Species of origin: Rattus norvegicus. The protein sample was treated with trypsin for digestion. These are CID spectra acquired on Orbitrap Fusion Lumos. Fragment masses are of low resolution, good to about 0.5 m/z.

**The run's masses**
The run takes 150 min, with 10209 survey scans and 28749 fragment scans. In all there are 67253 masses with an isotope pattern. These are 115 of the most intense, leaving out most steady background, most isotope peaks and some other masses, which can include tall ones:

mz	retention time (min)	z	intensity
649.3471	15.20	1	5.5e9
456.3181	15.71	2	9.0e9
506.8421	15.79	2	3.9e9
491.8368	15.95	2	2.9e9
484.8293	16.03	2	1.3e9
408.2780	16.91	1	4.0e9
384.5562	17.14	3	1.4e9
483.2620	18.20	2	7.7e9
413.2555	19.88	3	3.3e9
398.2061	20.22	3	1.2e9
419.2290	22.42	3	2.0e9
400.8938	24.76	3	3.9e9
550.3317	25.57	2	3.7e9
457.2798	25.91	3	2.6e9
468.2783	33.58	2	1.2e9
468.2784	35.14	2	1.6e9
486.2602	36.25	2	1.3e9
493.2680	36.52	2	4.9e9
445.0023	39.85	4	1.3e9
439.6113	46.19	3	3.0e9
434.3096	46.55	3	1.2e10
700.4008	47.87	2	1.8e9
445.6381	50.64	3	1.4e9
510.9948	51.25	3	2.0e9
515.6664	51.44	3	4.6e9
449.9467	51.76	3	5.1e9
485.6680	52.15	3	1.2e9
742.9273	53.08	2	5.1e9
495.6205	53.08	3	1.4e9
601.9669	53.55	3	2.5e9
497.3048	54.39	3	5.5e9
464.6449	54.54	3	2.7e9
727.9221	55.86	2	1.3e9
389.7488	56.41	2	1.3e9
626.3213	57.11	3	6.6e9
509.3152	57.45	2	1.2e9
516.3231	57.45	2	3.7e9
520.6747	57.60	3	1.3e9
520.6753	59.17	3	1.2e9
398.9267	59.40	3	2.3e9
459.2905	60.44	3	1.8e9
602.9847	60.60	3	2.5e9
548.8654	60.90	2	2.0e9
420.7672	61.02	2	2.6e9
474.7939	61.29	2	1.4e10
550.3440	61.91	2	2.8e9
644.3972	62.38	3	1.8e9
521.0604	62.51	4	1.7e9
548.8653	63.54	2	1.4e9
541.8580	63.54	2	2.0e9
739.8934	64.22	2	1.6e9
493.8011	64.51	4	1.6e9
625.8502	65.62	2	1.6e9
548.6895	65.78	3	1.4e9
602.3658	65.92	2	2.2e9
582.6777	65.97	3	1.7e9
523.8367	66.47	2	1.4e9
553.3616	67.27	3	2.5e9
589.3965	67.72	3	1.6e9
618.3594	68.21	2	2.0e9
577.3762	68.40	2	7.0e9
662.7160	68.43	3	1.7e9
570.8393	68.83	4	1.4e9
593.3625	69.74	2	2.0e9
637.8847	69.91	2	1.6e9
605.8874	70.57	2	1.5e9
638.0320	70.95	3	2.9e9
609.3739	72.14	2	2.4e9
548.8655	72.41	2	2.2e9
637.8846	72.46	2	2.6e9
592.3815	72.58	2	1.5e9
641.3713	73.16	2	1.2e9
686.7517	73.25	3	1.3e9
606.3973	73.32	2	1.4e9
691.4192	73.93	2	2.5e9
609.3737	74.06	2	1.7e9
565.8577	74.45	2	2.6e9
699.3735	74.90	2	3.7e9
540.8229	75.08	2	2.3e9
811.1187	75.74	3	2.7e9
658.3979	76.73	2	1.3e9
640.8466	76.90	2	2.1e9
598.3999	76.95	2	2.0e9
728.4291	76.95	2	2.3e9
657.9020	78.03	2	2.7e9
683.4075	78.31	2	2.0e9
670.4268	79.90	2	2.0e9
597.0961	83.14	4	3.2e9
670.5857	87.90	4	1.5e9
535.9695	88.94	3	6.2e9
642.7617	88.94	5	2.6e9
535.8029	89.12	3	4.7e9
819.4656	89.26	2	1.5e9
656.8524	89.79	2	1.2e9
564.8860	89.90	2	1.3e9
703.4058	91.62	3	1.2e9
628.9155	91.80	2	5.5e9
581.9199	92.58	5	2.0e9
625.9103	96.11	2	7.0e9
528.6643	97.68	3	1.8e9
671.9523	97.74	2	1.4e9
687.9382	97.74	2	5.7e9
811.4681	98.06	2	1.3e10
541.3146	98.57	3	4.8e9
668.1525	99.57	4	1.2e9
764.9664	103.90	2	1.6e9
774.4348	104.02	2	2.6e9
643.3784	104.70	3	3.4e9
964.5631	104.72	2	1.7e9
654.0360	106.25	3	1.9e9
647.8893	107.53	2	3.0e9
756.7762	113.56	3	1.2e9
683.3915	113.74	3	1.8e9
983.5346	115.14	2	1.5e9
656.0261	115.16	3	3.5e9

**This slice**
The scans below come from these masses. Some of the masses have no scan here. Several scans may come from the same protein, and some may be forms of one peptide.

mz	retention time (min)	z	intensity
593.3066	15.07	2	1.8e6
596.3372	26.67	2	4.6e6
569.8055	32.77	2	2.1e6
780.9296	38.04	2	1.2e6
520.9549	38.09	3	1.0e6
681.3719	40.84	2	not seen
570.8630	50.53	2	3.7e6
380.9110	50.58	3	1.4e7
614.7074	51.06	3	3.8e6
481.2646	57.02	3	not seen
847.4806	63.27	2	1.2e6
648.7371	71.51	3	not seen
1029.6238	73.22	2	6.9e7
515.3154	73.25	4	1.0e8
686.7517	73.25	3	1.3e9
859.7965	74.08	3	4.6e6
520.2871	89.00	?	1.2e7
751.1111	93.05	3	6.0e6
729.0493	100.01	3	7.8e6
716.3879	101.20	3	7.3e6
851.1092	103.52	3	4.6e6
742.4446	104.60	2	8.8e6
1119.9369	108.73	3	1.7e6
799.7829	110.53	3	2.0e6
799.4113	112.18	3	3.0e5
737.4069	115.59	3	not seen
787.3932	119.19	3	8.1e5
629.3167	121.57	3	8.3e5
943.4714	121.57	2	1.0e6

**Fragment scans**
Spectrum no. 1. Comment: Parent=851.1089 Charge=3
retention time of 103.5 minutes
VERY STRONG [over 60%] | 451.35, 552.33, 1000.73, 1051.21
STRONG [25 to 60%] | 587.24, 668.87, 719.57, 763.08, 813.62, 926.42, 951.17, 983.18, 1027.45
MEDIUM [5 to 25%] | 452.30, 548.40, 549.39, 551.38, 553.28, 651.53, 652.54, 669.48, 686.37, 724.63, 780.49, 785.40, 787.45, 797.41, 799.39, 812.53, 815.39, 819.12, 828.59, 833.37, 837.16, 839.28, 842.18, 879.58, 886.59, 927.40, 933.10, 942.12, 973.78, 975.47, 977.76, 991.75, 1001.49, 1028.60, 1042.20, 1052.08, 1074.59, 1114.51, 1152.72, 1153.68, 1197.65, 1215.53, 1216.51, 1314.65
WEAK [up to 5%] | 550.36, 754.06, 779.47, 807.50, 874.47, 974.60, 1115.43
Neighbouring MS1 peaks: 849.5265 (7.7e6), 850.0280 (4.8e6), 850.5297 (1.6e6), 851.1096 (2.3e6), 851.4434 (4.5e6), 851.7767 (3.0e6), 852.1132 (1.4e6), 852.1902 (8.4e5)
Peaks accounted for:
| m/z | ion |
|---|---|
| 451.35 | y1 +K[TMTpro] |
| 552.33 | y2 +T |
| 651.53 | y3 +V |
| 780.49 | y4 +E |
| 879.58 | y5 +V |
| 668.87 | y9 2+ |
| 719.57 | y10 2+ +T |
| 763.08 | y11 2+ +S |
| 813.62 | y12 2+ +T |
| 983.18 | y15 2+ +PEL |
| 587.24 | b5 |
| 926.42 | b8 +PEL |
| 1027.45 | b9 +T |
| 1114.51 | b10 +S |
| 1215.53 | b11 +T |
| 787.45 | b14 2+ +PNF |
| 886.59 | b16 2+ +VV |
| 951.17 | b17 2+ +E |
| 1000.73 | b18 2+ +V |
| 1051.21 | b19 2+ +T |
| 754.06 | y11-H2O 2+ |
| 942.12 | b17-H2O 2+ |
| 1042.20 | b19-H2O 2+ |
| 452.30 | y1 iso1 |
| 553.28 | y2 iso1 |
| 652.54 | y3 iso1 |
| 927.40 | b8 iso1 |
| 1028.60 | b9 iso1 |
| 1115.43 | b10 iso1 |
| 1216.51 | b11 iso1 |
Best candidate: AEEQEPELTSTPNFVVEVTK[TMTpro]
Probability: 0.99
Other possibilities: none close
Protein: Complement component 1 Q subcomponent-binding protein, mitochondrial (C1qbp, O35796)

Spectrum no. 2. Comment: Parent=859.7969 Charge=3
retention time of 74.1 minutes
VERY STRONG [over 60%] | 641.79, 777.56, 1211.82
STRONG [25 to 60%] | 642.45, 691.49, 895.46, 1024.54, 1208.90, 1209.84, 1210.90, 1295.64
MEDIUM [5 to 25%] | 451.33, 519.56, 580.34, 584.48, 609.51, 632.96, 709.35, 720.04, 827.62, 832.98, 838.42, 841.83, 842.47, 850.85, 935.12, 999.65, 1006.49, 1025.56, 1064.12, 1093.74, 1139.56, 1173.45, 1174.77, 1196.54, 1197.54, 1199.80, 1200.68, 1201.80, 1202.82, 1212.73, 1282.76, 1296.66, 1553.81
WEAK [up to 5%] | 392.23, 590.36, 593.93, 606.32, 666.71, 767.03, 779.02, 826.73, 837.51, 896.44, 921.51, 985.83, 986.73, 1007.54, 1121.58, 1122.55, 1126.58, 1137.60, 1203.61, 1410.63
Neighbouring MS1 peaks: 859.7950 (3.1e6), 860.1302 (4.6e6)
Peaks accounted for:
| m/z | ion |
|---|---|
| 451.33 | y1 +K[TMTpro] |
| 580.34 | y2 +E |
| 709.35 | y3 +E |
| 838.42 | y4 +E |
| 895.46 | y5 +G |
| 1024.54 | y6 +E |
| 1139.56 | y7 +D |
| 1196.54 | y8 +G |
| 1295.64 | y9 +V |
| 1410.63 | y10 +D |
| 986.73 | y12 2+ +K[TMTpro]E |
| 1093.74 | y14 2+ +TL |
| 392.23 | b1 +[TMTpro]-S |
| 606.32 | b3 +TL |
| 584.48 | b5 2+ +K[TMTpro]E |
| 1282.76 | b6 +D |
| 641.79 | b6 2+ |
| 691.49 | b7 2+ +V |
| 720.04 | b8 2+ +G |
| 1553.81 | b9 +D |
| 777.56 | b9 2+ |
| 841.83 | b10 2+ +E |
| 935.12 | b12 2+ +GE |
| 999.65 | b13 2+ +E |
| 1064.12 | b14 2+ +E |
| 1006.49 | y6-H2O |
| 1121.58 | y7-H2O |
| 1122.55 | y7-NH3 |
| 832.98 | b10-H2O 2+ |
| 896.44 | y5 iso1 |
| 1025.56 | y6 iso1 |
| 1197.54 | y8 iso1 |
| 1296.66 | y9 iso1 |
Best candidate: [TMTpro]-STLK[TMTpro]EDVGDEGEEEK[TMTpro]
Probability: 0.99
Other possibilities: none close
Protein: Cytoplasmic dynein 1 heavy chain 1 (Dync1h1, P38650)

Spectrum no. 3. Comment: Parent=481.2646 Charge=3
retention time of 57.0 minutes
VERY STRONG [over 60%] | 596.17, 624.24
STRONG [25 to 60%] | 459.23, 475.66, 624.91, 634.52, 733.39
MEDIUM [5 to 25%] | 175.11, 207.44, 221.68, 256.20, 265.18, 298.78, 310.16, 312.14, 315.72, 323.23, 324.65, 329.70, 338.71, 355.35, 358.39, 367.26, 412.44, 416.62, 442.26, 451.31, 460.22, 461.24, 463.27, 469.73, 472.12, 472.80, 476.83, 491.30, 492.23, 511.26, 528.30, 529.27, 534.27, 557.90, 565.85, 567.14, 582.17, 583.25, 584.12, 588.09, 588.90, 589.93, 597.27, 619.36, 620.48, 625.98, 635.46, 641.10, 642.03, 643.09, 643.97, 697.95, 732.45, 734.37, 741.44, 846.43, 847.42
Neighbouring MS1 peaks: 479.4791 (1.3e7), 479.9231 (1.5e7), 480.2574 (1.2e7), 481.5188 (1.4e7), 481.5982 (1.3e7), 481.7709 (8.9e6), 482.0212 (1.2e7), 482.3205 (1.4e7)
Peaks accounted for:
| m/z | ion |
|---|---|
| 175.11 | y1 +R |
| 312.14 | y2 +H |
| 459.23 | y3 +F |
| 596.17 | y4 +H |
| 298.78 | y4 2+ |
| 355.35 | y5 2+ +I |
| 412.44 | y6 2+ +N |
| 491.30 | b1 +[TMTpro]-W |
| 619.36 | b2 +Q |
| 733.39 | b3 +N |
| 846.43 | b4 +I |
| 492.23 | b5 2+ +H |
| 565.85 | b6 2+ +F |
| 634.52 | b7 2+ +H |
| 463.27 | a1 |
| 460.22 | y3 iso1 |
| 597.27 | y4 iso1 |
| 734.37 | b3 iso1 |
| 847.42 | b4 iso1 |
Best candidate: [TMTpro]-WQNIHFHR
Probability: 0.99
Other possibilities: none close
Protein: Calcium/calmodulin-dependent protein kinase type II subunit delta (Camk2d, P15791)

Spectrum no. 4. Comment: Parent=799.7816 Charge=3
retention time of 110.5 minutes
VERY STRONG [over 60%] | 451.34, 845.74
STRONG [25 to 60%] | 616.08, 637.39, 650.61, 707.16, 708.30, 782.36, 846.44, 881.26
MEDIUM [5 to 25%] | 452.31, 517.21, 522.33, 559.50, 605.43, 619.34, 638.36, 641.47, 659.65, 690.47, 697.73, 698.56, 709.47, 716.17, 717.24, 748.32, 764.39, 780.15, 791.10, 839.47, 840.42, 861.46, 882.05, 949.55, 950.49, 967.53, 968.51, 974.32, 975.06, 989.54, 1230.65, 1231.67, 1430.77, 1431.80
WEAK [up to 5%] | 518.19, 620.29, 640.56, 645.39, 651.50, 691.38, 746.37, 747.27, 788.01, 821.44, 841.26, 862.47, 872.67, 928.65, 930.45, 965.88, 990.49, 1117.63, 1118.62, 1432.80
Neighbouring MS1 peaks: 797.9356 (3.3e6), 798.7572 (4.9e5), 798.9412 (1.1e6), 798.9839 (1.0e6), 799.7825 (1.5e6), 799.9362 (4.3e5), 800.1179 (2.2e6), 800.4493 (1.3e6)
Peaks accounted for:
| m/z | ion |
|---|---|
| 451.34 | y1 +K[TMTpro] |
| 522.33 | y2 +A |
| 637.39 | y3 +N[Deamidated] |
| 839.47 | y5 +MA |
| 967.53 | y6 +Q |
| 748.32 | b4 |
| 861.46 | b5 +L |
| 989.54 | b6 +Q |
| 1117.63 | b7 +Q |
| 559.50 | b7 2+ |
| 1230.65 | b8 +L |
| 616.08 | b8 2+ |
| 659.65 | b9 2+ +S |
| 1430.77 | b10 +I |
| 780.15 | b11 2+ +Q |
| 845.74 | b12 2+ +M |
| 881.26 | b13 2+ +A |
| 619.34 | y3-H2O |
| 690.47 | y4-H2O |
| 821.44 | y5-H2O |
| 949.55 | y6-H2O |
| 517.21 | b2-NH3 |
| 650.61 | b9-H2O 2+ |
| 707.16 | b10-H2O 2+ |
| 974.32 | b15 2+ or y15-H2O 2+ |
| 452.31 | y1 iso1 |
| 518.19 | b2-NH3 iso1 |
| 620.29 | y3-H2O iso1 |
| 638.36 | y3 iso1 |
| 840.42 | y5 iso1 |
| 862.47 | b5 iso1 |
| 968.51 | y6 iso1 |
| 990.49 | b6 iso1 |
| 1231.67 | b8 iso1 |
Best candidate: [TMTpro]-QTDVLQQLSIQMAN[Deamidated]AK[TMTpro]
Probability: 0.98
Other possibilities: none close
Protein: Cytoplasmic dynein 1 heavy chain 1 (Dync1h1, P38650)

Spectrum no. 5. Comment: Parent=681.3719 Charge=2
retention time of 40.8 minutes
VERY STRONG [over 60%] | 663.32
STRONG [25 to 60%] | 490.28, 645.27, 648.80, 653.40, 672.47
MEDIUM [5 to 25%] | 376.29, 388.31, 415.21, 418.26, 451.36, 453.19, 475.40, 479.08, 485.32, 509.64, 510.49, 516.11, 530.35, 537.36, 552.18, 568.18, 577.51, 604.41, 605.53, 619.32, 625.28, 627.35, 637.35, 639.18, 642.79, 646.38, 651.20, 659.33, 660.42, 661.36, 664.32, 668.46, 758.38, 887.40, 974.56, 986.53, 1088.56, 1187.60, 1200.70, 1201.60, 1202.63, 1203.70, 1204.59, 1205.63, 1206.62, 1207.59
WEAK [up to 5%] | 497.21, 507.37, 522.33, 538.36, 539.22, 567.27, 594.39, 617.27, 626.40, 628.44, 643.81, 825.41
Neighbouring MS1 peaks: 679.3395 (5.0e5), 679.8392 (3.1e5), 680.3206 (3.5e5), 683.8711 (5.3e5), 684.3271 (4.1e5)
Peaks accounted for:
| m/z | ion |
|---|---|
| 388.31 | y3 +NVR |
| 758.38 | y7 |
| 887.40 | y8 +E |
| 986.53 | y9 +V |
| 376.29 | b1 +[TMTpro]-A |
| 475.40 | b2 +V |
| 974.56 | b7 |
| 1088.56 | b8 +N |
| 1187.60 | b9 +V |
| 604.41 | b3 or y5 |
| 672.47 | parent-H2O 2+ |
Best candidate: [TMTpro]-AVEGPSENVR
Probability: 0.99
Other possibilities: none close
Protein: Cytochrome b-c1 complex subunit 1, mitochondrial (Uqcrc1, Q68FY0)

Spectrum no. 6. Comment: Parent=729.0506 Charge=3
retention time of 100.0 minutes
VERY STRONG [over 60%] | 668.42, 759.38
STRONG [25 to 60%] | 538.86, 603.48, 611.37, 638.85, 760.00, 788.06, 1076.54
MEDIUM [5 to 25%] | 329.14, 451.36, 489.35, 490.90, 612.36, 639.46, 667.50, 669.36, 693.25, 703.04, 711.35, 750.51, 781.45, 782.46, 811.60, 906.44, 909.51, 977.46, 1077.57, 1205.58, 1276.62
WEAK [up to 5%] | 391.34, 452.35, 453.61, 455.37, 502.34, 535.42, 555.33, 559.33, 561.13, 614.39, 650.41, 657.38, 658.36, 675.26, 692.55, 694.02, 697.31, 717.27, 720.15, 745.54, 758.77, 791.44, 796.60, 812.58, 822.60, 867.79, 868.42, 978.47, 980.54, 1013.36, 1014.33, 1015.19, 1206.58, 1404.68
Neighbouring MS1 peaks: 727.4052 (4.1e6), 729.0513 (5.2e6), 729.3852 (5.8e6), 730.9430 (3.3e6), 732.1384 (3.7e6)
Peaks accounted for:
| m/z | ion |
|---|---|
| 451.36 | y1 +K[TMTpro] |
| 611.37 | y2 +C[Carbamidomethyl] |
| 668.42 | y3 +G |
| 781.45 | y4 +I |
| 391.34 | y4 2+ |
| 909.51 | y5 +Q |
| 455.37 | y5 2+ |
| 980.54 | y6 +A |
| 490.90 | y6 2+ |
| 555.33 | y7 2+ +E |
| 791.44 | b4 |
| 906.44 | b5 +D |
| 977.46 | b6 +A |
| 489.35 | b6 2+ |
| 1076.54 | b7 +V |
| 538.86 | b7 2+ |
| 1205.58 | b8 +E |
| 603.48 | b8 2+ |
| 1276.62 | b9 +A |
| 638.85 | b9 2+ |
| 1404.68 | b10 +Q |
| 703.04 | b10 2+ |
| 759.38 | b11 2+ +I |
| 788.06 | b12 2+ +G |
| 750.51 | b11-H2O 2+ |
| 452.35 | y1 iso1 |
| 612.36 | y2 iso1 |
| 669.36 | y3 iso1 |
| 782.46 | y4 iso1 |
| 978.47 | b6 iso1 |
| 1077.57 | b7 iso1 |
| 1206.58 | b8 iso1 |
Best candidate: [TMTpro]-EEDLDAVEAQIGC[Carbamidomethyl]K[TMTpro]
Probability: 0.99
Other possibilities: none close
Protein: F-box only protein 3 (Fbxo3, D4ABP9)

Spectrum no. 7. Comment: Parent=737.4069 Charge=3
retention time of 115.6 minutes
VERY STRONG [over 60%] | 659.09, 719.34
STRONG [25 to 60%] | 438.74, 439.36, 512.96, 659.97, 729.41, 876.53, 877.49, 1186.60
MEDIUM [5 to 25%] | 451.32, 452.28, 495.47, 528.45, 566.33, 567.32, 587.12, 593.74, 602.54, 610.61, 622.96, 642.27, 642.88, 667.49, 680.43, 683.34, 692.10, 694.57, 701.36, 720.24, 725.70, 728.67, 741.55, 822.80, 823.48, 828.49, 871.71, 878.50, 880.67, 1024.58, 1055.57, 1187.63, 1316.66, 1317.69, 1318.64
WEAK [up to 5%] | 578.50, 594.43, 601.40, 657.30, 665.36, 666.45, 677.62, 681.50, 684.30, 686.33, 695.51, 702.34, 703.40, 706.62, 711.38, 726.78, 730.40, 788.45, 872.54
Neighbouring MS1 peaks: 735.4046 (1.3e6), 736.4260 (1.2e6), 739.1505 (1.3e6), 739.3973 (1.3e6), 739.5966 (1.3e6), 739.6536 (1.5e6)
Peaks accounted for:
| m/z | ion |
|---|---|
| 451.32 | y1 +K[TMTpro] |
| 566.33 | y2 +D |
| 729.41 | y3 +Y |
| 828.49 | y4 +V |
| 1024.58 | y6 +PV |
| 512.96 | y6 2+ |
| 578.50 | y7 2+ +M |
| 680.43 | b3 +[TMTpro]-YIV |
| 1055.57 | b6 +PDY |
| 528.45 | b6 2+ |
| 1186.60 | b7 +M |
| 593.74 | b7 2+ |
| 642.27 | b8 2+ +P |
| 692.10 | b9 2+ +V |
| 741.55 | b10 2+ +V |
| 822.80 | b11 2+ +Y |
| 880.67 | b12 2+ +D |
| 711.38 | y3-H2O |
| 452.28 | y1 iso1 |
| 567.32 | y2 iso1 |
| 681.50 | b3 iso1 |
| 730.40 | y3 iso1 |
| 1187.63 | b7 iso1 |
Best candidate: [TMTpro]-YIVPDYMPVVYDK[TMTpro]
Probability: 0.99
Other possibilities: none close
Protein: Cytoplasmic dynein 1 heavy chain 1 (Dync1h1, P38650)

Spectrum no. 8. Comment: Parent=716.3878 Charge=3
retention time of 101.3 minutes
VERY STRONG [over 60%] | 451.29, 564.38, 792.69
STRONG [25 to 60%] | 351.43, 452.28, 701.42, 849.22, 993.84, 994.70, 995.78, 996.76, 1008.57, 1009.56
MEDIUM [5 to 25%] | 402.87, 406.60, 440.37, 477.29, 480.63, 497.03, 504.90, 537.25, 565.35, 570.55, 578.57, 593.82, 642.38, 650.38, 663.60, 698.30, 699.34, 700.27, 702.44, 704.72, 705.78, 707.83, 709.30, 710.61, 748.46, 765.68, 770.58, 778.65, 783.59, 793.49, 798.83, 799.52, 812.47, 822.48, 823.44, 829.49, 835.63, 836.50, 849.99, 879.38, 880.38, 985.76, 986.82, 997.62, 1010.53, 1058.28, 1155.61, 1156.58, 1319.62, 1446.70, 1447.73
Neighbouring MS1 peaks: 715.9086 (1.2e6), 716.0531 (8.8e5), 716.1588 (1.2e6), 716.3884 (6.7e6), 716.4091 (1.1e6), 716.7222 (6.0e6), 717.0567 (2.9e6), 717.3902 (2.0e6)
Peaks accounted for:
| m/z | ion |
|---|---|
| 451.29 | y1 +K[TMTpro] |
| 564.38 | y2 +L |
| 701.42 | y3 +H |
| 351.43 | y3 2+ |
| 829.49 | y4 +Q |
| 570.55 | y6 2+ +FY |
| 663.60 | y8 2+ +GE |
| 480.63 | y9 3+ +L |
| 770.58 | y10 2+ +T |
| 477.29 | b2 +[TMTpro]-GD |
| 709.30 | b4 +MT |
| 822.48 | b5 +L |
| 879.38 | b6 +G |
| 440.37 | b6 2+ |
| 1008.57 | b7 +E |
| 504.90 | b7 2+ |
| 1155.61 | b8 +F |
| 578.57 | b8 2+ |
| 1446.70 | b10 +YQ |
| 792.69 | b11 2+ +H |
| 849.22 | b12 2+ +L |
| 812.47 | y4-NH3 |
| 783.59 | b11-H2O 2+ |
| 710.61 | parent-H2O 3+ |
| 452.28 | y1 iso1 |
| 565.35 | y2 iso1 |
| 702.44 | y3 iso1 |
| 823.44 | b5 iso1 |
| 1009.56 | b7 iso1 |
Best candidate: [TMTpro]-GDMTLGEFYQHLK[TMTpro]
Probability: 0.99
Other possibilities: none close
Protein: von Willebrand factor A domain containing 5B1 (Vwa5b1, D3ZP60)

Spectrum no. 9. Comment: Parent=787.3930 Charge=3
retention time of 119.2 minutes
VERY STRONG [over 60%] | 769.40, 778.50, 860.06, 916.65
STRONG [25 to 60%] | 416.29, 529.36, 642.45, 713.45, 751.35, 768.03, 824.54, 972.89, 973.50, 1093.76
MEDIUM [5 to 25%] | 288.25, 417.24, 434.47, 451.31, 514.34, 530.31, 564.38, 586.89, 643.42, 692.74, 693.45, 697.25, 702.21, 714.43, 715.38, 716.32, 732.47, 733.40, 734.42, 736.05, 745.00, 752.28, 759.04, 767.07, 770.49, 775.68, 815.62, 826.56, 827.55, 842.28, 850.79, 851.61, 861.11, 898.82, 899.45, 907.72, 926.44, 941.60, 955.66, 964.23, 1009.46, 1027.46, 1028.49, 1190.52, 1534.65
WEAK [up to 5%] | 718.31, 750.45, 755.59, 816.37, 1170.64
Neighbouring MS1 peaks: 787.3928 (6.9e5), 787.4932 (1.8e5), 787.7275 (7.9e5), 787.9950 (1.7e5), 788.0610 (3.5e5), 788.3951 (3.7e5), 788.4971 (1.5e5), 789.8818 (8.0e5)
Peaks accounted for:
| m/z | ion |
|---|---|
| 288.25 | y2 +LR |
| 416.29 | y3 +Q |
| 529.36 | y4 +L |
| 642.45 | y5 +L |
| 713.45 | y6 +A |
| 826.56 | y7 +I |
| 941.60 | y8 +D |
| 1170.64 | y10 +DN |
| 775.68 | y13 2+ +DTY |
| 926.44 | b5 |
| 1027.46 | b6 +T |
| 1190.52 | b7 +Y |
| 1534.65 | b10 +DND |
| 768.03 | b10 2+ |
| 824.54 | b11 2+ +I |
| 860.06 | b12 2+ +A |
| 916.65 | b13 2+ +L |
| 972.89 | b14 2+ +L |
| 1093.76 | b16 2+ +QL |
| 1009.46 | b6-H2O |
| 759.04 | b10-H2O 2+ |
| 815.62 | b11-H2O 2+ |
| 850.79 | b12-H2O 2+ |
| 417.24 | y3 iso1 |
| 530.31 | y4 iso1 |
| 643.42 | y5 iso1 |
| 714.43 | y6 iso1 |
| 827.55 | y7 iso1 |
| 1028.49 | b6 iso1 |
Best candidate: [TMTpro]-EFDDDTYDNDIALLQLR
Probability: 0.99
Other possibilities: none close
Protein: Tissue-type plasminogen activator (Plat, P19637)

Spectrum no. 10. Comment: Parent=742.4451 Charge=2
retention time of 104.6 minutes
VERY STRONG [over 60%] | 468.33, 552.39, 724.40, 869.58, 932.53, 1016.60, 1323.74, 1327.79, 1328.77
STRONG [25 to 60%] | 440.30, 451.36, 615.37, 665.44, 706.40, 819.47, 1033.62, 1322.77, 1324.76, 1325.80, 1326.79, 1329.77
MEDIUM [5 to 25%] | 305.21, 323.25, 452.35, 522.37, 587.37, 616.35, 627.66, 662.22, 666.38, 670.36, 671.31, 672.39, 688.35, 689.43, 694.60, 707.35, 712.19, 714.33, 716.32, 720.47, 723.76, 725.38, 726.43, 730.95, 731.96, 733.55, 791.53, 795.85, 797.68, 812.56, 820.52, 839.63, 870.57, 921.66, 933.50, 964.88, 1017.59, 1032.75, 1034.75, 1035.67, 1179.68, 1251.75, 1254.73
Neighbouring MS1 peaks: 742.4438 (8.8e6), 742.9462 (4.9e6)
Peaks accounted for:
| m/z | ion |
|---|---|
| 451.36 | y1 +K[TMTpro] |
| 552.39 | y2 +T |
| 665.44 | y3 +I |
| 812.56 | y4 +F |
| 869.58 | y5 +G |
| 1016.60 | y6 +F |
| 468.33 | b1 +[TMTpro]-Y |
| 615.37 | b2 +F |
| 672.39 | b3 +G |
| 819.47 | b4 +F |
| 932.53 | b5 +I |
| 1033.62 | b6 +T |
| 440.30 | a1 |
| 587.37 | a2 |
| 733.55 | parent-H2O 2+ |
| 452.35 | y1 iso1 |
| 616.35 | b2 iso1 |
| 666.38 | y3 iso1 |
| 820.52 | b4 iso1 |
| 870.57 | y5 iso1 |
| 933.50 | b5 iso1 |
| 1017.59 | y6 iso1 |
| 1034.75 | b6 iso1 |
Best candidate: [TMTpro]-YFGFITK[TMTpro]
Probability: 0.99
Other possibilities: none close
Protein: C-Jun-amino-terminal kinase-interacting protein 1 (Mapk8ip1, Q9R237) (or a close relative)

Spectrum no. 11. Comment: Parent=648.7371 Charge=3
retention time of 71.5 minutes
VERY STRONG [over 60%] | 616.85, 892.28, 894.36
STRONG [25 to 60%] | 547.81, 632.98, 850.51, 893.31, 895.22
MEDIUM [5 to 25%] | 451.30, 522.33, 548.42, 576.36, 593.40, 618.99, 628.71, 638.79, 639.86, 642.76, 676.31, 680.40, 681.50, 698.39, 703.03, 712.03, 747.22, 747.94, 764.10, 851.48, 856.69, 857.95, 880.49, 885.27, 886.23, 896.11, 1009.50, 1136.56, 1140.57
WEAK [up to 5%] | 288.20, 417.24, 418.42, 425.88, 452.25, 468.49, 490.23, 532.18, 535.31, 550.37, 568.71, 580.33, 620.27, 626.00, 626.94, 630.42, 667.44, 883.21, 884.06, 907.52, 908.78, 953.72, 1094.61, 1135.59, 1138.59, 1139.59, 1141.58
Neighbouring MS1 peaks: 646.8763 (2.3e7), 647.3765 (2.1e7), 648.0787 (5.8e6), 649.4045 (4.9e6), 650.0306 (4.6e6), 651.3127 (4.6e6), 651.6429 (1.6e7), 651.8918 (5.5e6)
Peaks accounted for:
| m/z | ion |
|---|---|
| 451.30 | y1 +K[TMTpro] |
| 522.33 | y2 +A |
| 593.40 | y3 +A |
| 680.40 | y4 +S |
| 850.51 | y6 +GI |
| 764.10 | y9 2+ +K[TMTpro]ED |
| 418.42 | b1 +[TMTpro]-L |
| 632.98 | b6 2+ |
| 712.03 | b8 2+ +SA |
| 747.22 | b9 2+ +A |
| 547.81 | y8 2+ or b4 2+ |
| 642.76 | parent-H2O 3+ |
| 452.25 | y1 iso1 |
| 681.50 | y4 iso1 |
| 851.48 | y6 iso1 |
Best candidate: [TMTpro]-LK[TMTpro]EDGISAAK[TMTpro]
Probability: 0.99
Other possibilities: none close
Protein: Guanine nucleotide-binding protein G(o) subunit alpha (Gnao1, P59215)

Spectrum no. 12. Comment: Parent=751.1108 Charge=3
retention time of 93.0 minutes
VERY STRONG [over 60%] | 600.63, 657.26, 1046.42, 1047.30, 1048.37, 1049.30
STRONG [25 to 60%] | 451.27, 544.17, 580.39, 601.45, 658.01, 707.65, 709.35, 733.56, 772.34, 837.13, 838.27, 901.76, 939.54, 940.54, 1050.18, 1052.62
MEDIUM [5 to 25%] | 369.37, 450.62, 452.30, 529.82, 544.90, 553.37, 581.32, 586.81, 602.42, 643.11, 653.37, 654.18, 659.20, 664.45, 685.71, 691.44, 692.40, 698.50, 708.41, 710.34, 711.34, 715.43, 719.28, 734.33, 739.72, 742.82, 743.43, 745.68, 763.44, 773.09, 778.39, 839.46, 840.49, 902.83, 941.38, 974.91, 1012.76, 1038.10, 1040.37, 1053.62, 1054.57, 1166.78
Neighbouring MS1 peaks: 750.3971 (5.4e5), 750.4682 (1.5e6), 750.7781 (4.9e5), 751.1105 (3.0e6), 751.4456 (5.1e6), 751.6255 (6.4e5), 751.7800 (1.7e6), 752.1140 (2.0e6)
Peaks accounted for:
| m/z | ion |
|---|---|
| 451.27 | y1 +K[TMTpro] |
| 580.39 | y2 +E |
| 709.35 | y3 +E |
| 939.54 | y5 +TE |
| 1052.62 | y6 +I |
| 369.37 | b1 2+ +[TMTpro]-K[TMTpro] |
| 544.17 | b3 2+ +YW |
| 600.63 | b4 2+ +L |
| 657.26 | b5 2+ +I |
| 707.65 | b6 2+ +T |
| 772.34 | b7 2+ +E |
| 692.40 | y3-NH3 |
| 698.50 | b6-H2O 2+ |
| 452.30 | y1 iso1 |
| 581.32 | y2 iso1 |
| 710.34 | y3 iso1 |
| 1053.62 | y6 iso1 |
Best candidate: [TMTpro]-K[TMTpro]YWLITEEEK[TMTpro]
Probability: 0.99
Other possibilities: none close
Protein: F-box only protein 3 (Fbxo3, D4ABP9)

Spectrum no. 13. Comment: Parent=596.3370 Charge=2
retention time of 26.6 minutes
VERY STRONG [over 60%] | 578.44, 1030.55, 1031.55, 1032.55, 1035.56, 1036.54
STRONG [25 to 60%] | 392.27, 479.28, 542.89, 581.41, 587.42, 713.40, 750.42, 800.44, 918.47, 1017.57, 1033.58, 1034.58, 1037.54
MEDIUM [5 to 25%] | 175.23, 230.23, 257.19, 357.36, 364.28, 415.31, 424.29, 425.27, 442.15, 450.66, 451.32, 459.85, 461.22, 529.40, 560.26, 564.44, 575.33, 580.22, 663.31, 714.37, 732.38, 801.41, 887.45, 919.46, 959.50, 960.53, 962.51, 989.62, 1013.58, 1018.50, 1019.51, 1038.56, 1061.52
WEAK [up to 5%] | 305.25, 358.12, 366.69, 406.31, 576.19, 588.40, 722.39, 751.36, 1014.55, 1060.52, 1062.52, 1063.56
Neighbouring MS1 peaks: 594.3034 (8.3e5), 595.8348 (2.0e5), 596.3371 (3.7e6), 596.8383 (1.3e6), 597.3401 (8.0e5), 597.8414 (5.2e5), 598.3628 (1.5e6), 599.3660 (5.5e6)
Peaks accounted for:
| m/z | ion |
|---|---|
| 175.23 | y1 +R |
| 442.15 | y4 +PAV |
| 529.40 | y5 +S |
| 713.40 | y7 +PS |
| 357.36 | y7 2+ |
| 800.44 | y8 +S |
| 392.27 | b1 +[TMTpro]-S |
| 479.28 | b2 +S |
| 663.31 | b4 +PS |
| 750.42 | b5 +S |
| 918.47 | b7 +PA |
| 1017.57 | b8 +V |
| 257.19 | y2-NH3 |
| 424.29 | y4-H2O |
| 425.27 | y4-NH3 |
| 461.22 | b2-H2O |
| 732.38 | b5-H2O |
| 364.28 | a1 |
| 451.32 | a2 |
| 722.39 | a5 |
| 989.62 | a8 |
| 587.42 | parent-H2O 2+ |
| 714.37 | y7 iso1 |
| 751.36 | b5 iso1 |
| 801.41 | y8 iso1 |
| 919.46 | b7 iso1 |
| 1018.50 | b8 iso1 |
Best candidate: [TMTpro]-SSPSSPAVR
Probability: 0.99
Other possibilities: none close
Protein: Trafficking protein particle complex subunit 14 (Trappc14, A0A0G2KAX2)

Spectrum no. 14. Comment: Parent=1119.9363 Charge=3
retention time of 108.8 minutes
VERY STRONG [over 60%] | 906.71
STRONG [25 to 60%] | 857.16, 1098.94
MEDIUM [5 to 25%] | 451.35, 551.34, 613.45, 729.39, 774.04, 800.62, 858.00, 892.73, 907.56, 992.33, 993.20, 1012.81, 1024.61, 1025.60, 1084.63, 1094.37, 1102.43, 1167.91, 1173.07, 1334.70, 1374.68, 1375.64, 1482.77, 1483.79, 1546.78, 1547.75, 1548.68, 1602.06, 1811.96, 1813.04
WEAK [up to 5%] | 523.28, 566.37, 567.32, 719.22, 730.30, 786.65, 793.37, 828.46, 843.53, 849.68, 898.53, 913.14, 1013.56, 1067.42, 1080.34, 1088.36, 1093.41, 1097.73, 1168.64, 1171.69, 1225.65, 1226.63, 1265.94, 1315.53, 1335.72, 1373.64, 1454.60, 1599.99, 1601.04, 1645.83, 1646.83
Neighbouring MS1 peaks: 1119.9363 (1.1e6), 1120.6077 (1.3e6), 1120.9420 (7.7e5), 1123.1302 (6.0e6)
Relative to scan 7, the neutral mass is about 1147.59 Da heavier. Shared peaks include that scan's y1, y2, y3, y4 and y6. Shifted by that mass, divided by the ion's charge: scan 7's b7 2+ to 1167.91 (b14 2+ here).
Peaks accounted for:
| m/z | ion |
|---|---|
| 451.35 | y1 +K[TMTpro] |
| 566.37 | y2 +D |
| 729.39 | y3 +Y |
| 828.46 | y4 +V |
| 1024.61 | y6 +PV |
| 1171.69 | y7 +M[Oxidation] |
| 1334.70 | y8 +Y |
| 1546.78 | y10 +PD |
| 774.04 | y10 2+ |
| 1645.83 | y11 +V |
| 551.34 | b2 +[TMTpro]-MD |
| 793.37 | b4 +LE |
| 1225.65 | b5 +K[TMTpro] |
| 613.45 | b5 2+ |
| 1599.99 | b8 +PNY |
| 800.62 | b8 2+ |
| 857.16 | b9 2+ +I |
| 1811.96 | b10 +V |
| 906.71 | b10 2+ |
| 1012.81 | b12 2+ +PD |
| 1167.91 | b14 2+ +YM[Oxidation] |
| 523.28 | a2 |
| 730.30 | y3 iso1 |
| 1025.60 | y6 iso1 |
| 1226.63 | b5 iso1 |
| 1335.72 | y8 iso1 |
| 1547.75 | y10 iso1 |
| 1601.04 | b8 iso1 |
| 1813.04 | b10 iso1 |
Best candidate: [TMTpro]-MDLEK[TMTpro]PNYIVPDYM[Oxidation]PVVYDK[TMTpro]
Probability: 0.99
Other possibilities: none close
Protein: Cytoplasmic dynein 1 heavy chain 1 (Dync1h1, P38650)

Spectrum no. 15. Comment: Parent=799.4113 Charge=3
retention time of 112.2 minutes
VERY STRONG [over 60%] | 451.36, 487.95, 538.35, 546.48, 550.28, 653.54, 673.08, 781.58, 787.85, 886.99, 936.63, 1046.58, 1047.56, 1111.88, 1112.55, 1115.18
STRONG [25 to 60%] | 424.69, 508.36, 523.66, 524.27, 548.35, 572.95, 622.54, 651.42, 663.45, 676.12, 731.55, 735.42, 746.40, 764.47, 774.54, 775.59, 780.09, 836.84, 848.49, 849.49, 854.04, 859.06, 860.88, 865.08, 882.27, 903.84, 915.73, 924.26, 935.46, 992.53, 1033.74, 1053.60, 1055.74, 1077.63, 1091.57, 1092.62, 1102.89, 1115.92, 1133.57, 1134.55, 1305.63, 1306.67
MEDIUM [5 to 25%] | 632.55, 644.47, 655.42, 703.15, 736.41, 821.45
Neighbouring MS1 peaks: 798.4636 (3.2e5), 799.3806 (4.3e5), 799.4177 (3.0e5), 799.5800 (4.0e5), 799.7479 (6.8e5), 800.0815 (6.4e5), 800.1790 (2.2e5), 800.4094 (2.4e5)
Peaks accounted for:
| m/z | ion |
|---|---|
| 663.45 | y5 |
| 821.45 | y7 +SA |
| 1046.58 | y9 +PQ |
| 1133.57 | y10 +S |
| 1305.63 | y12 +N[Deamidated]G |
| 653.54 | y12 2+ |
| 703.15 | y13 2+ +V |
| 731.55 | y14 2+ +G |
| 735.42 | b4 |
| 848.49 | b5 +L |
| 935.46 | b6 +S |
| 992.53 | b7 +G |
| 1091.57 | b8 +V |
| 632.55 | b10 2+ +N[Deamidated]G |
| 676.12 | b11 2+ +S |
| 1111.88 | b19 2+ |
| 644.47 | y12-H2O 2+ |
| 550.28 | y4 or b2 |
| 924.26 | y18 2+ or b16 2+ |
| 736.41 | b4 iso1 |
| 1047.56 | y9 iso1 |
| 1092.62 | b8 iso1 |
Best candidate: [TMTpro]-NMANLSGVN[Deamidated]GSPQSALDFIR
Probability: 0.85
Other possibilities: none of these, probability 0.15
Protein: Glutamate receptor ionotropic, NMDA 2B (Grin2b, Q00960)

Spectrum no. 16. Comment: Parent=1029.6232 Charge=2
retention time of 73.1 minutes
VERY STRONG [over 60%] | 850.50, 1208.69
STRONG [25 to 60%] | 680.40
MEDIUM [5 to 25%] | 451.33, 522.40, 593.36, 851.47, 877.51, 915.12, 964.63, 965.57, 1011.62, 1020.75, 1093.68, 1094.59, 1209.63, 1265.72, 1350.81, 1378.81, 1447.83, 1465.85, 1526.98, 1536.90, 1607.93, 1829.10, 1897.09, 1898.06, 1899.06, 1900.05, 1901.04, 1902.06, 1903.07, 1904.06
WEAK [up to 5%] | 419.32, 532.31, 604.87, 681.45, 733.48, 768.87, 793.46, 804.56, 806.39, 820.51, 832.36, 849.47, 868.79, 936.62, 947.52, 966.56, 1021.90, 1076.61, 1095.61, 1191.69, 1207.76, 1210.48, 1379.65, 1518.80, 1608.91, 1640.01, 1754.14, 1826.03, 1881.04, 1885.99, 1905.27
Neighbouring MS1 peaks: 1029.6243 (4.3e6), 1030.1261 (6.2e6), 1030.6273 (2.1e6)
Relative to scan 11, the neutral mass is about 114.04 Da heavier. The peaks in common include scan 11's y1, y2, y3, y4 and y6. Moved by the same mass, divided by the ion's charge: scan 11's b1 to 532.31 (b2 here), b9 2+ to 804.56 (b10 2+ here).
Peaks accounted for:
| m/z | ion |
|---|---|
| 451.33 | y1 +K[TMTpro] |
| 522.40 | y2 +A |
| 593.36 | y3 +A |
| 680.40 | y4 +S |
| 793.46 | y5 +I |
| 850.50 | y6 +G |
| 965.57 | y7 +D |
| 1094.59 | y8 +E |
| 1526.98 | y9 +K[TMTpro] |
| 1640.01 | y10 +L |
| 820.51 | y10 2+ |
| 419.32 | b1 +[TMTpro]-N |
| 532.31 | b2 +L |
| 964.63 | b3 +K[TMTpro] |
| 1093.68 | b4 +E |
| 1208.69 | b5 +D |
| 604.87 | b5 2+ |
| 1265.72 | b6 +G |
| 1378.81 | b7 +I |
| 1465.85 | b8 +S |
| 733.48 | b8 2+ |
| 1536.90 | b9 +A |
| 1607.93 | b10 +A |
| 804.56 | b10 2+ |
| 1191.69 | b5-NH3 |
| 1447.83 | b8-H2O |
| 1518.80 | b9-H2O |
| 936.62 | a3 |
| 1350.81 | a7 |
| 1020.75 | parent-H2O 2+ |
| 681.45 | y4 iso1 |
| 851.47 | y6 iso1 |
| 966.56 | y7 iso1 |
| 1095.61 | y8 iso1 |
| 1209.63 | b5 iso1 |
| 1379.65 | b7 iso1 |
| 1608.91 | b10 iso1 |
Best candidate: [TMTpro]-NLK[TMTpro]EDGISAAK[TMTpro]
Probability: 0.99
Other possibilities: none close
Protein: Guanine nucleotide-binding protein G(o) subunit alpha (Gnao1, P59215)

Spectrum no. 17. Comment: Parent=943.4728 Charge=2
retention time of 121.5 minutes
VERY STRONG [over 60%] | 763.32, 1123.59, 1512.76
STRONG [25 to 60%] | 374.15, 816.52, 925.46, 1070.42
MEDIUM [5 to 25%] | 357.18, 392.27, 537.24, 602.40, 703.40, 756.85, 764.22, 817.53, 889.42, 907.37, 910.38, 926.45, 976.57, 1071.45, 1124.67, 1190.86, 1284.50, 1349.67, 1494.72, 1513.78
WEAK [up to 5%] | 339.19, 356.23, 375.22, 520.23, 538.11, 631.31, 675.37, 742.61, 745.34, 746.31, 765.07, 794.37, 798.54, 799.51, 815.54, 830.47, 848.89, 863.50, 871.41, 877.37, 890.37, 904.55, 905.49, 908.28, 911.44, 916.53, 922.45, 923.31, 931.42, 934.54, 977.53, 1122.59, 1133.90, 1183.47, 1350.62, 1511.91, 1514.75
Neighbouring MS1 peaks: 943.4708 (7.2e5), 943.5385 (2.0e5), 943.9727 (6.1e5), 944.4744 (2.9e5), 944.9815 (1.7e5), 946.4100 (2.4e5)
Peaks accounted for:
| m/z | ion |
|---|---|
| 374.15 | y4 |
| 537.24 | y5 +Y |
| 763.32 | y7 +PE |
| 910.38 | y8 +F |
| 1070.42 | y9 +C[Carbamidomethyl] |
| 1183.47 | y10 +I |
| 1284.50 | y11 +T |
| 392.27 | b1 +[TMTpro]-S |
| 602.40 | b3 +PL |
| 703.40 | b4 +T |
| 816.52 | b5 +I |
| 976.57 | b6 +C[Carbamidomethyl] |
| 1123.59 | b7 +F |
| 1349.67 | b9 +PE |
| 1512.76 | b10 +Y |
| 356.23 | y4-H2O |
| 357.18 | y4-NH3 |
| 520.23 | y5-NH3 |
| 745.34 | y7-H2O |
| 746.31 | y7-NH3 |
| 798.54 | b5-H2O |
| 799.51 | b5-NH3 |
| 675.37 | a4 |
| 934.54 | parent-H2O 2+ |
| 375.22 | y4 iso1 |
| 538.11 | y5 iso1 |
| 764.22 | y7 iso1 |
| 817.53 | b5 iso1 |
| 911.44 | y8 iso1 |
| 977.53 | b6 iso1 |
| 1071.45 | y9 iso1 |
| 1124.67 | b7 iso1 |
| 1350.62 | b9 iso1 |
| 1513.78 | b10 iso1 |
Best candidate: [TMTpro]-SPLTIC[Carbamidomethyl]FPEYPGSN
Probability: 0.99
Other possibilities: none close
Protein: Guanine nucleotide-binding protein G(o) subunit alpha (Gnao1, P59215)

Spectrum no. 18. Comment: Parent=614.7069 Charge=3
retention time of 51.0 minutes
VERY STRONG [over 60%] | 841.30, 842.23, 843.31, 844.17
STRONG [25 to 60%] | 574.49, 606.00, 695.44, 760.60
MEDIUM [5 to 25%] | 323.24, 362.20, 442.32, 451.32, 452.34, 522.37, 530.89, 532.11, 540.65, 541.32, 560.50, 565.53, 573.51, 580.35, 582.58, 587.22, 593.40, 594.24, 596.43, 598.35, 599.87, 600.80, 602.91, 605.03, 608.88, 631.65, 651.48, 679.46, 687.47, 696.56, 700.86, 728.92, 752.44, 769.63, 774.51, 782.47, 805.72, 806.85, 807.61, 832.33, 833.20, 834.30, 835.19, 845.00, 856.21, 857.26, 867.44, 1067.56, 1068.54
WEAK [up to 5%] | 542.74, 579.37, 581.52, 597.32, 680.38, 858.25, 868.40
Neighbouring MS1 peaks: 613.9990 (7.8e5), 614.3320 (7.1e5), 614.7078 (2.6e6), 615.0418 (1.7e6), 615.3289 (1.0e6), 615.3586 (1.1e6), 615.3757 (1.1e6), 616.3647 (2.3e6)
Peaks accounted for: none made
Best candidate: no reliable match

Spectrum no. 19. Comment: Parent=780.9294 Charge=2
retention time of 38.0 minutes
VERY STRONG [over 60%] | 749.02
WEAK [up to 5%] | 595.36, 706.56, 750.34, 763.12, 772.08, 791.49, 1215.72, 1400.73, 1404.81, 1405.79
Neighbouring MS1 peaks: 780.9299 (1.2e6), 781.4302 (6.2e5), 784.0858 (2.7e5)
Peaks accounted for:
| m/z | ion |
|---|---|
| 595.36 | y3 +SGK[TMTpro] |
| 791.49 | y5 +PV |
Best candidate: [Acetyl]-M[Oxidation]RPQQAPVSGK[TMTpro]
Probability: 0.90
Other possibilities: none close
Protein: Golgin subfamily A member 7 (Golga7, Q6AYQ1)

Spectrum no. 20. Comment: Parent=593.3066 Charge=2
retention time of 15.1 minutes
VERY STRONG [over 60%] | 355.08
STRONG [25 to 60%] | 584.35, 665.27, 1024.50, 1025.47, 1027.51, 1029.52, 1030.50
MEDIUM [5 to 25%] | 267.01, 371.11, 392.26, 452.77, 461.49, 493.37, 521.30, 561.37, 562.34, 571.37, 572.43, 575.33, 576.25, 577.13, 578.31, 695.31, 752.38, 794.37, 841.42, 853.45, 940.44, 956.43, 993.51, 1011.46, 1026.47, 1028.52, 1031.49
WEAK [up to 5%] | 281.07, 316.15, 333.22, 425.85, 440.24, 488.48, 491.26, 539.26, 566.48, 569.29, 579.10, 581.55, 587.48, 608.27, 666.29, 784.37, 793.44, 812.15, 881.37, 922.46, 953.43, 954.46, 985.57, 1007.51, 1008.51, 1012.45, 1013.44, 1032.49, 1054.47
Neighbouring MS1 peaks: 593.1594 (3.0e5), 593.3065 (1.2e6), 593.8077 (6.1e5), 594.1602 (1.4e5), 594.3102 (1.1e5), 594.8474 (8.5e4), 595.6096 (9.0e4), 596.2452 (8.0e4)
Peaks accounted for:
| m/z | ion |
|---|---|
| 333.22 | y3 +SAR |
| 491.26 | y5 +GT |
| 578.31 | y6 +S |
| 665.27 | y7 +S |
| 794.37 | y8 +E |
| 392.26 | b1 +[TMTpro]-S |
| 521.30 | b2 +E |
| 608.27 | b3 +S |
| 695.31 | b4 +S |
| 752.38 | b5 +G |
| 853.45 | b6 +T |
| 940.44 | b7 +S |
| 1011.46 | b8 +A |
| 316.15 | y3-NH3 |
| 922.46 | b7-H2O |
| 993.51 | b8-H2O |
| 493.37 | a2 |
| 584.35 | parent-H2O 2+ |
| 666.29 | y7 iso1 |
| 1012.45 | b8 iso1 |
Best candidate: [TMTpro]-SESSGTSAR
Probability: 0.99
Other possibilities: none close
Protein: CDKN2A-interacting protein (Cdkn2aip, Q5U2X0)

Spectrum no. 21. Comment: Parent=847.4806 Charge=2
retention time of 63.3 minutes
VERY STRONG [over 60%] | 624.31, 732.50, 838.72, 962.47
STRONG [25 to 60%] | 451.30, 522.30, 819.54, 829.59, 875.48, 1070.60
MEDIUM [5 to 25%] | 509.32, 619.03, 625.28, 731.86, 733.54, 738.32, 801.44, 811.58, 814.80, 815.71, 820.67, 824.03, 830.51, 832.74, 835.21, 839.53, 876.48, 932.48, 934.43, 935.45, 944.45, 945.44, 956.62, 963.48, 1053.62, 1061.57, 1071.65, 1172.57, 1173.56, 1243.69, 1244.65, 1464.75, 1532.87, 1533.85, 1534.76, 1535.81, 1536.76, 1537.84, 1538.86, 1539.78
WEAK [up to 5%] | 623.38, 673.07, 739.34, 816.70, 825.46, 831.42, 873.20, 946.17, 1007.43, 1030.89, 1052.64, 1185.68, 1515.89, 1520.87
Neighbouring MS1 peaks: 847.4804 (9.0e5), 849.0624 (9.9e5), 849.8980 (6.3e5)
Peaks accounted for:
| m/z | ion |
|---|---|
| 451.30 | y1 +K[TMTpro] |
| 522.30 | y2 +A |
| 732.50 | y4 +PI |
| 819.54 | y5 +S |
| 956.62 | y6 +H |
| 1070.60 | y7 +N |
| 1185.68 | y8 +D |
| 509.32 | b2 +[TMTpro]-GF |
| 624.31 | b3 +D |
| 738.32 | b4 +N |
| 875.48 | b5 +H |
| 962.47 | b6 +S |
| 1172.57 | b8 +PI |
| 1243.69 | b9 +A |
| 801.44 | y5-H2O |
| 1052.64 | y7-H2O |
| 1053.62 | y7-NH3 |
| 944.45 | b6-H2O |
| 934.43 | a6 |
| 838.72 | parent-H2O 2+ |
| 625.28 | b3 iso1 |
| 733.54 | y4 iso1 |
| 739.34 | b4 iso1 |
| 820.67 | y5 iso1 |
| 876.48 | b5 iso1 |
| 963.48 | b6 iso1 |
| 1071.65 | y7 iso1 |
| 1173.56 | b8 iso1 |
| 1244.65 | b9 iso1 |
Best candidate: [TMTpro]-GFDNHSPIAK[TMTpro]
Probability: 0.99
Other possibilities: none close
Protein: Contactin-2 (Cntn2, P22063)

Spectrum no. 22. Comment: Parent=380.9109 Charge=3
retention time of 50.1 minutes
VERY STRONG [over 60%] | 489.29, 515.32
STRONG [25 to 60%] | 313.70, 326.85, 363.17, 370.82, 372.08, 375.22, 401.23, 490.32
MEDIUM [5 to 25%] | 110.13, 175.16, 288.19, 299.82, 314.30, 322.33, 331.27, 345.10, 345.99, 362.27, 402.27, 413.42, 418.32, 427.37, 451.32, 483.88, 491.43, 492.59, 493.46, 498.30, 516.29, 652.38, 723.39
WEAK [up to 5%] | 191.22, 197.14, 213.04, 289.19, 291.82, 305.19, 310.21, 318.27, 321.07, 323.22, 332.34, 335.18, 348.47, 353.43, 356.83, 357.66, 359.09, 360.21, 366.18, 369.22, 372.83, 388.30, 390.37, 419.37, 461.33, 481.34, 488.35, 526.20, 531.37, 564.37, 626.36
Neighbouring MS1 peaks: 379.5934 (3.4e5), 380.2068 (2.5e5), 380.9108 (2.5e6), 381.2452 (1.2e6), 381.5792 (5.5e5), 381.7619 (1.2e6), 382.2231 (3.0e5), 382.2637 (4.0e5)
Peaks accounted for:
| m/z | ion |
|---|---|
| 175.16 | y1 +R |
| 288.19 | y2 +L |
| 401.23 | y3 +L |
| 515.32 | y4 +N |
| 652.38 | y5 +H |
| 326.85 | y5 2+ |
| 489.29 | b2 +[TMTpro]-AL |
| 626.36 | b3 +H |
| 313.70 | b3 2+ |
| 370.82 | b4 2+ +N |
| 427.37 | b5 2+ +L |
| 483.88 | b6 2+ +L |
| 418.32 | b5-H2O 2+ |
| 461.33 | a2 |
| 375.22 | parent-H2O 3+ |
| 110.13 | imm. H |
| 402.27 | y3 iso1 |
| 490.32 | b2 iso1 |
| 516.29 | y4 iso1 |
Best candidate: [TMTpro]-ALHNLLR
Probability: 0.95
Other possibilities: none close
Protein: G-protein coupled receptor 4 (Gpr4, Q4KLH9)

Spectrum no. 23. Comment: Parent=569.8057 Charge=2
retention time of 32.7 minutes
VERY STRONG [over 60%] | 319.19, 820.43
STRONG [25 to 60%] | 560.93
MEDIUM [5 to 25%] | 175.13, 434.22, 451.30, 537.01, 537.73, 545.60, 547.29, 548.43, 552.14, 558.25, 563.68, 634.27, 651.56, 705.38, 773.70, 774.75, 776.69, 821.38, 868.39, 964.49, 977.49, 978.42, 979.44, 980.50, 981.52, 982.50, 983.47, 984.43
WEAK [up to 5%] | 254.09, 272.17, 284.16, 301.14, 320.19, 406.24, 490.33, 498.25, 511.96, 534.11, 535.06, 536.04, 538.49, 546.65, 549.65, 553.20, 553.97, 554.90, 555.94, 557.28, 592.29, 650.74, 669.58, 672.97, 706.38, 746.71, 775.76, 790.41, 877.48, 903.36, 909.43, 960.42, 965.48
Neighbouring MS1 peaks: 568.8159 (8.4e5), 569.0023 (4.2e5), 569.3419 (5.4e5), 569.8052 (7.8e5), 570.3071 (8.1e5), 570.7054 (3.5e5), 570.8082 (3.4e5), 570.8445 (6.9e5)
Peaks accounted for:
| m/z | ion |
|---|---|
| 175.13 | y1 +R |
| 319.19 | y3 +GS |
| 592.29 | y6 +SAD |
| 547.29 | b2 +[TMTpro]-EL |
| 634.27 | b3 +S |
| 820.43 | b5 +AD |
| 877.48 | b6 +G |
| 964.49 | b7 +S |
| 301.14 | y3-H2O |
| 406.24 | a1 |
| 434.22 | y4 or b1 |
| 705.38 | y7 or b4 |
| 560.93 | parent-H2O 2+ |
| 821.38 | b5 iso1 |
| 965.48 | b7 iso1 |
Best candidate: [TMTpro]-ELSADGSR
Probability: 0.99
Other possibilities: none close
Protein: Inositol-trisphosphate 3-kinase C (Itpkc, Q80ZG2)

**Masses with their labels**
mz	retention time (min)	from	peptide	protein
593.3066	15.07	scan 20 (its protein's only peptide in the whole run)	[TMTpro]-SESSGTSAR	Cdkn2aip (rests on one peptide)
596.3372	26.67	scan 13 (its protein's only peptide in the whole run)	[TMTpro]-SSPSSPAVR	Trappc14 (rests on one peptide)
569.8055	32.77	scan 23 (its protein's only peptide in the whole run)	[TMTpro]-ELSADGSR	Itpkc (rests on one peptide)
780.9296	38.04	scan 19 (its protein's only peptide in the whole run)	[Acetyl]-M[Oxidation]RPQQAPVSGK[TMTpro]	Golga7 (rests on one peptide)
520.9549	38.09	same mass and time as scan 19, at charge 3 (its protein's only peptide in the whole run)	[Acetyl]-M[Oxidation]RPQQAPVSGK[TMTpro]	Golga7 (rests on one peptide)
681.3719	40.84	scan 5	[TMTpro]-AVEGPSENVR	Uqcrc1
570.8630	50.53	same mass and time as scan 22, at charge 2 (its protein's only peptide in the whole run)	[TMTpro]-ALHNLLR	Gpr4 (rests on one peptide)
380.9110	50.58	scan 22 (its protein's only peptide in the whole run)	[TMTpro]-ALHNLLR	Gpr4 (rests on one peptide)
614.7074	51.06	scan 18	unlabelled	-
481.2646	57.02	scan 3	[TMTpro]-WQNIHFHR	Camk2d
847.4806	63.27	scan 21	[TMTpro]-GFDNHSPIAK[TMTpro]	Cntn2
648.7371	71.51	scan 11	[TMTpro]-LK[TMTpro]EDGISAAK[TMTpro]	Gnao1
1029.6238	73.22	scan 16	[TMTpro]-NLK[TMTpro]EDGISAAK[TMTpro]	Gnao1
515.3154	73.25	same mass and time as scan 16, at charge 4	[TMTpro]-NLK[TMTpro]EDGISAAK[TMTpro]	Gnao1
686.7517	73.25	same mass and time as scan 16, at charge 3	[TMTpro]-NLK[TMTpro]EDGISAAK[TMTpro]	Gnao1
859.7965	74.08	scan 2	[TMTpro]-STLK[TMTpro]EDVGDEGEEEK[TMTpro]	Dync1h1
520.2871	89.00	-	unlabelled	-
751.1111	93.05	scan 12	[TMTpro]-K[TMTpro]YWLITEEEK[TMTpro]	Fbxo3
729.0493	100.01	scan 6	[TMTpro]-EEDLDAVEAQIGC[Carbamidomethyl]K[TMTpro]	Fbxo3
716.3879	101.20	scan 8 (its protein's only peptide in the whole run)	[TMTpro]-GDMTLGEFYQHLK[TMTpro]	Vwa5b1 (rests on one peptide)
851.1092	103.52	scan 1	AEEQEPELTSTPNFVVEVTK[TMTpro]	C1qbp
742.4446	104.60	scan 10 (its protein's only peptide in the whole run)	[TMTpro]-YFGFITK[TMTpro]	Mapk8ip1 (or a close relative) (rests on one peptide)
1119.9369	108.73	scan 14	[TMTpro]-MDLEK[TMTpro]PNYIVPDYM[Oxidation]PVVYDK[TMTpro]	Dync1h1
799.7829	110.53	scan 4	[TMTpro]-QTDVLQQLSIQMAN[Deamidated]AK[TMTpro]	Dync1h1
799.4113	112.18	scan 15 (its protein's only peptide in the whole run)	[TMTpro]-NMANLSGVN[Deamidated]GSPQSALDFIR	Grin2b (rests on one peptide)
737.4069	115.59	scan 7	[TMTpro]-YIVPDYMPVVYDK[TMTpro]	Dync1h1
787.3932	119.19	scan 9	[TMTpro]-EFDDDTYDNDIALLQLR	Plat
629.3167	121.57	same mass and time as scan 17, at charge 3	[TMTpro]-SPLTIC[Carbamidomethyl]FPEYPGSN	Gnao1
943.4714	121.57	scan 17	[TMTpro]-SPLTIC[Carbamidomethyl]FPEYPGSN	Gnao1

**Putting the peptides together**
- Scans 2, 4, 7 and 14: 4 peptides of Cytoplasmic dynein 1 heavy chain 1 (Dync1h1, P38650). These scans cover residues 80-94, 1848-1863 and 3111-3130 of its 4644 residues.
- Scans 6 and 12: 2 peptides of F-box only protein 3 (Fbxo3, D4ABP9). These scans cover residues 59-68 and 124-137 of its 480 residues.
- Scans 11, 16 and 17: 3 peptides of Guanine nucleotide-binding protein G(o) subunit alpha (Gnao1, P59215). These scans cover residues 22-32 and 282-295 of its 354 residues.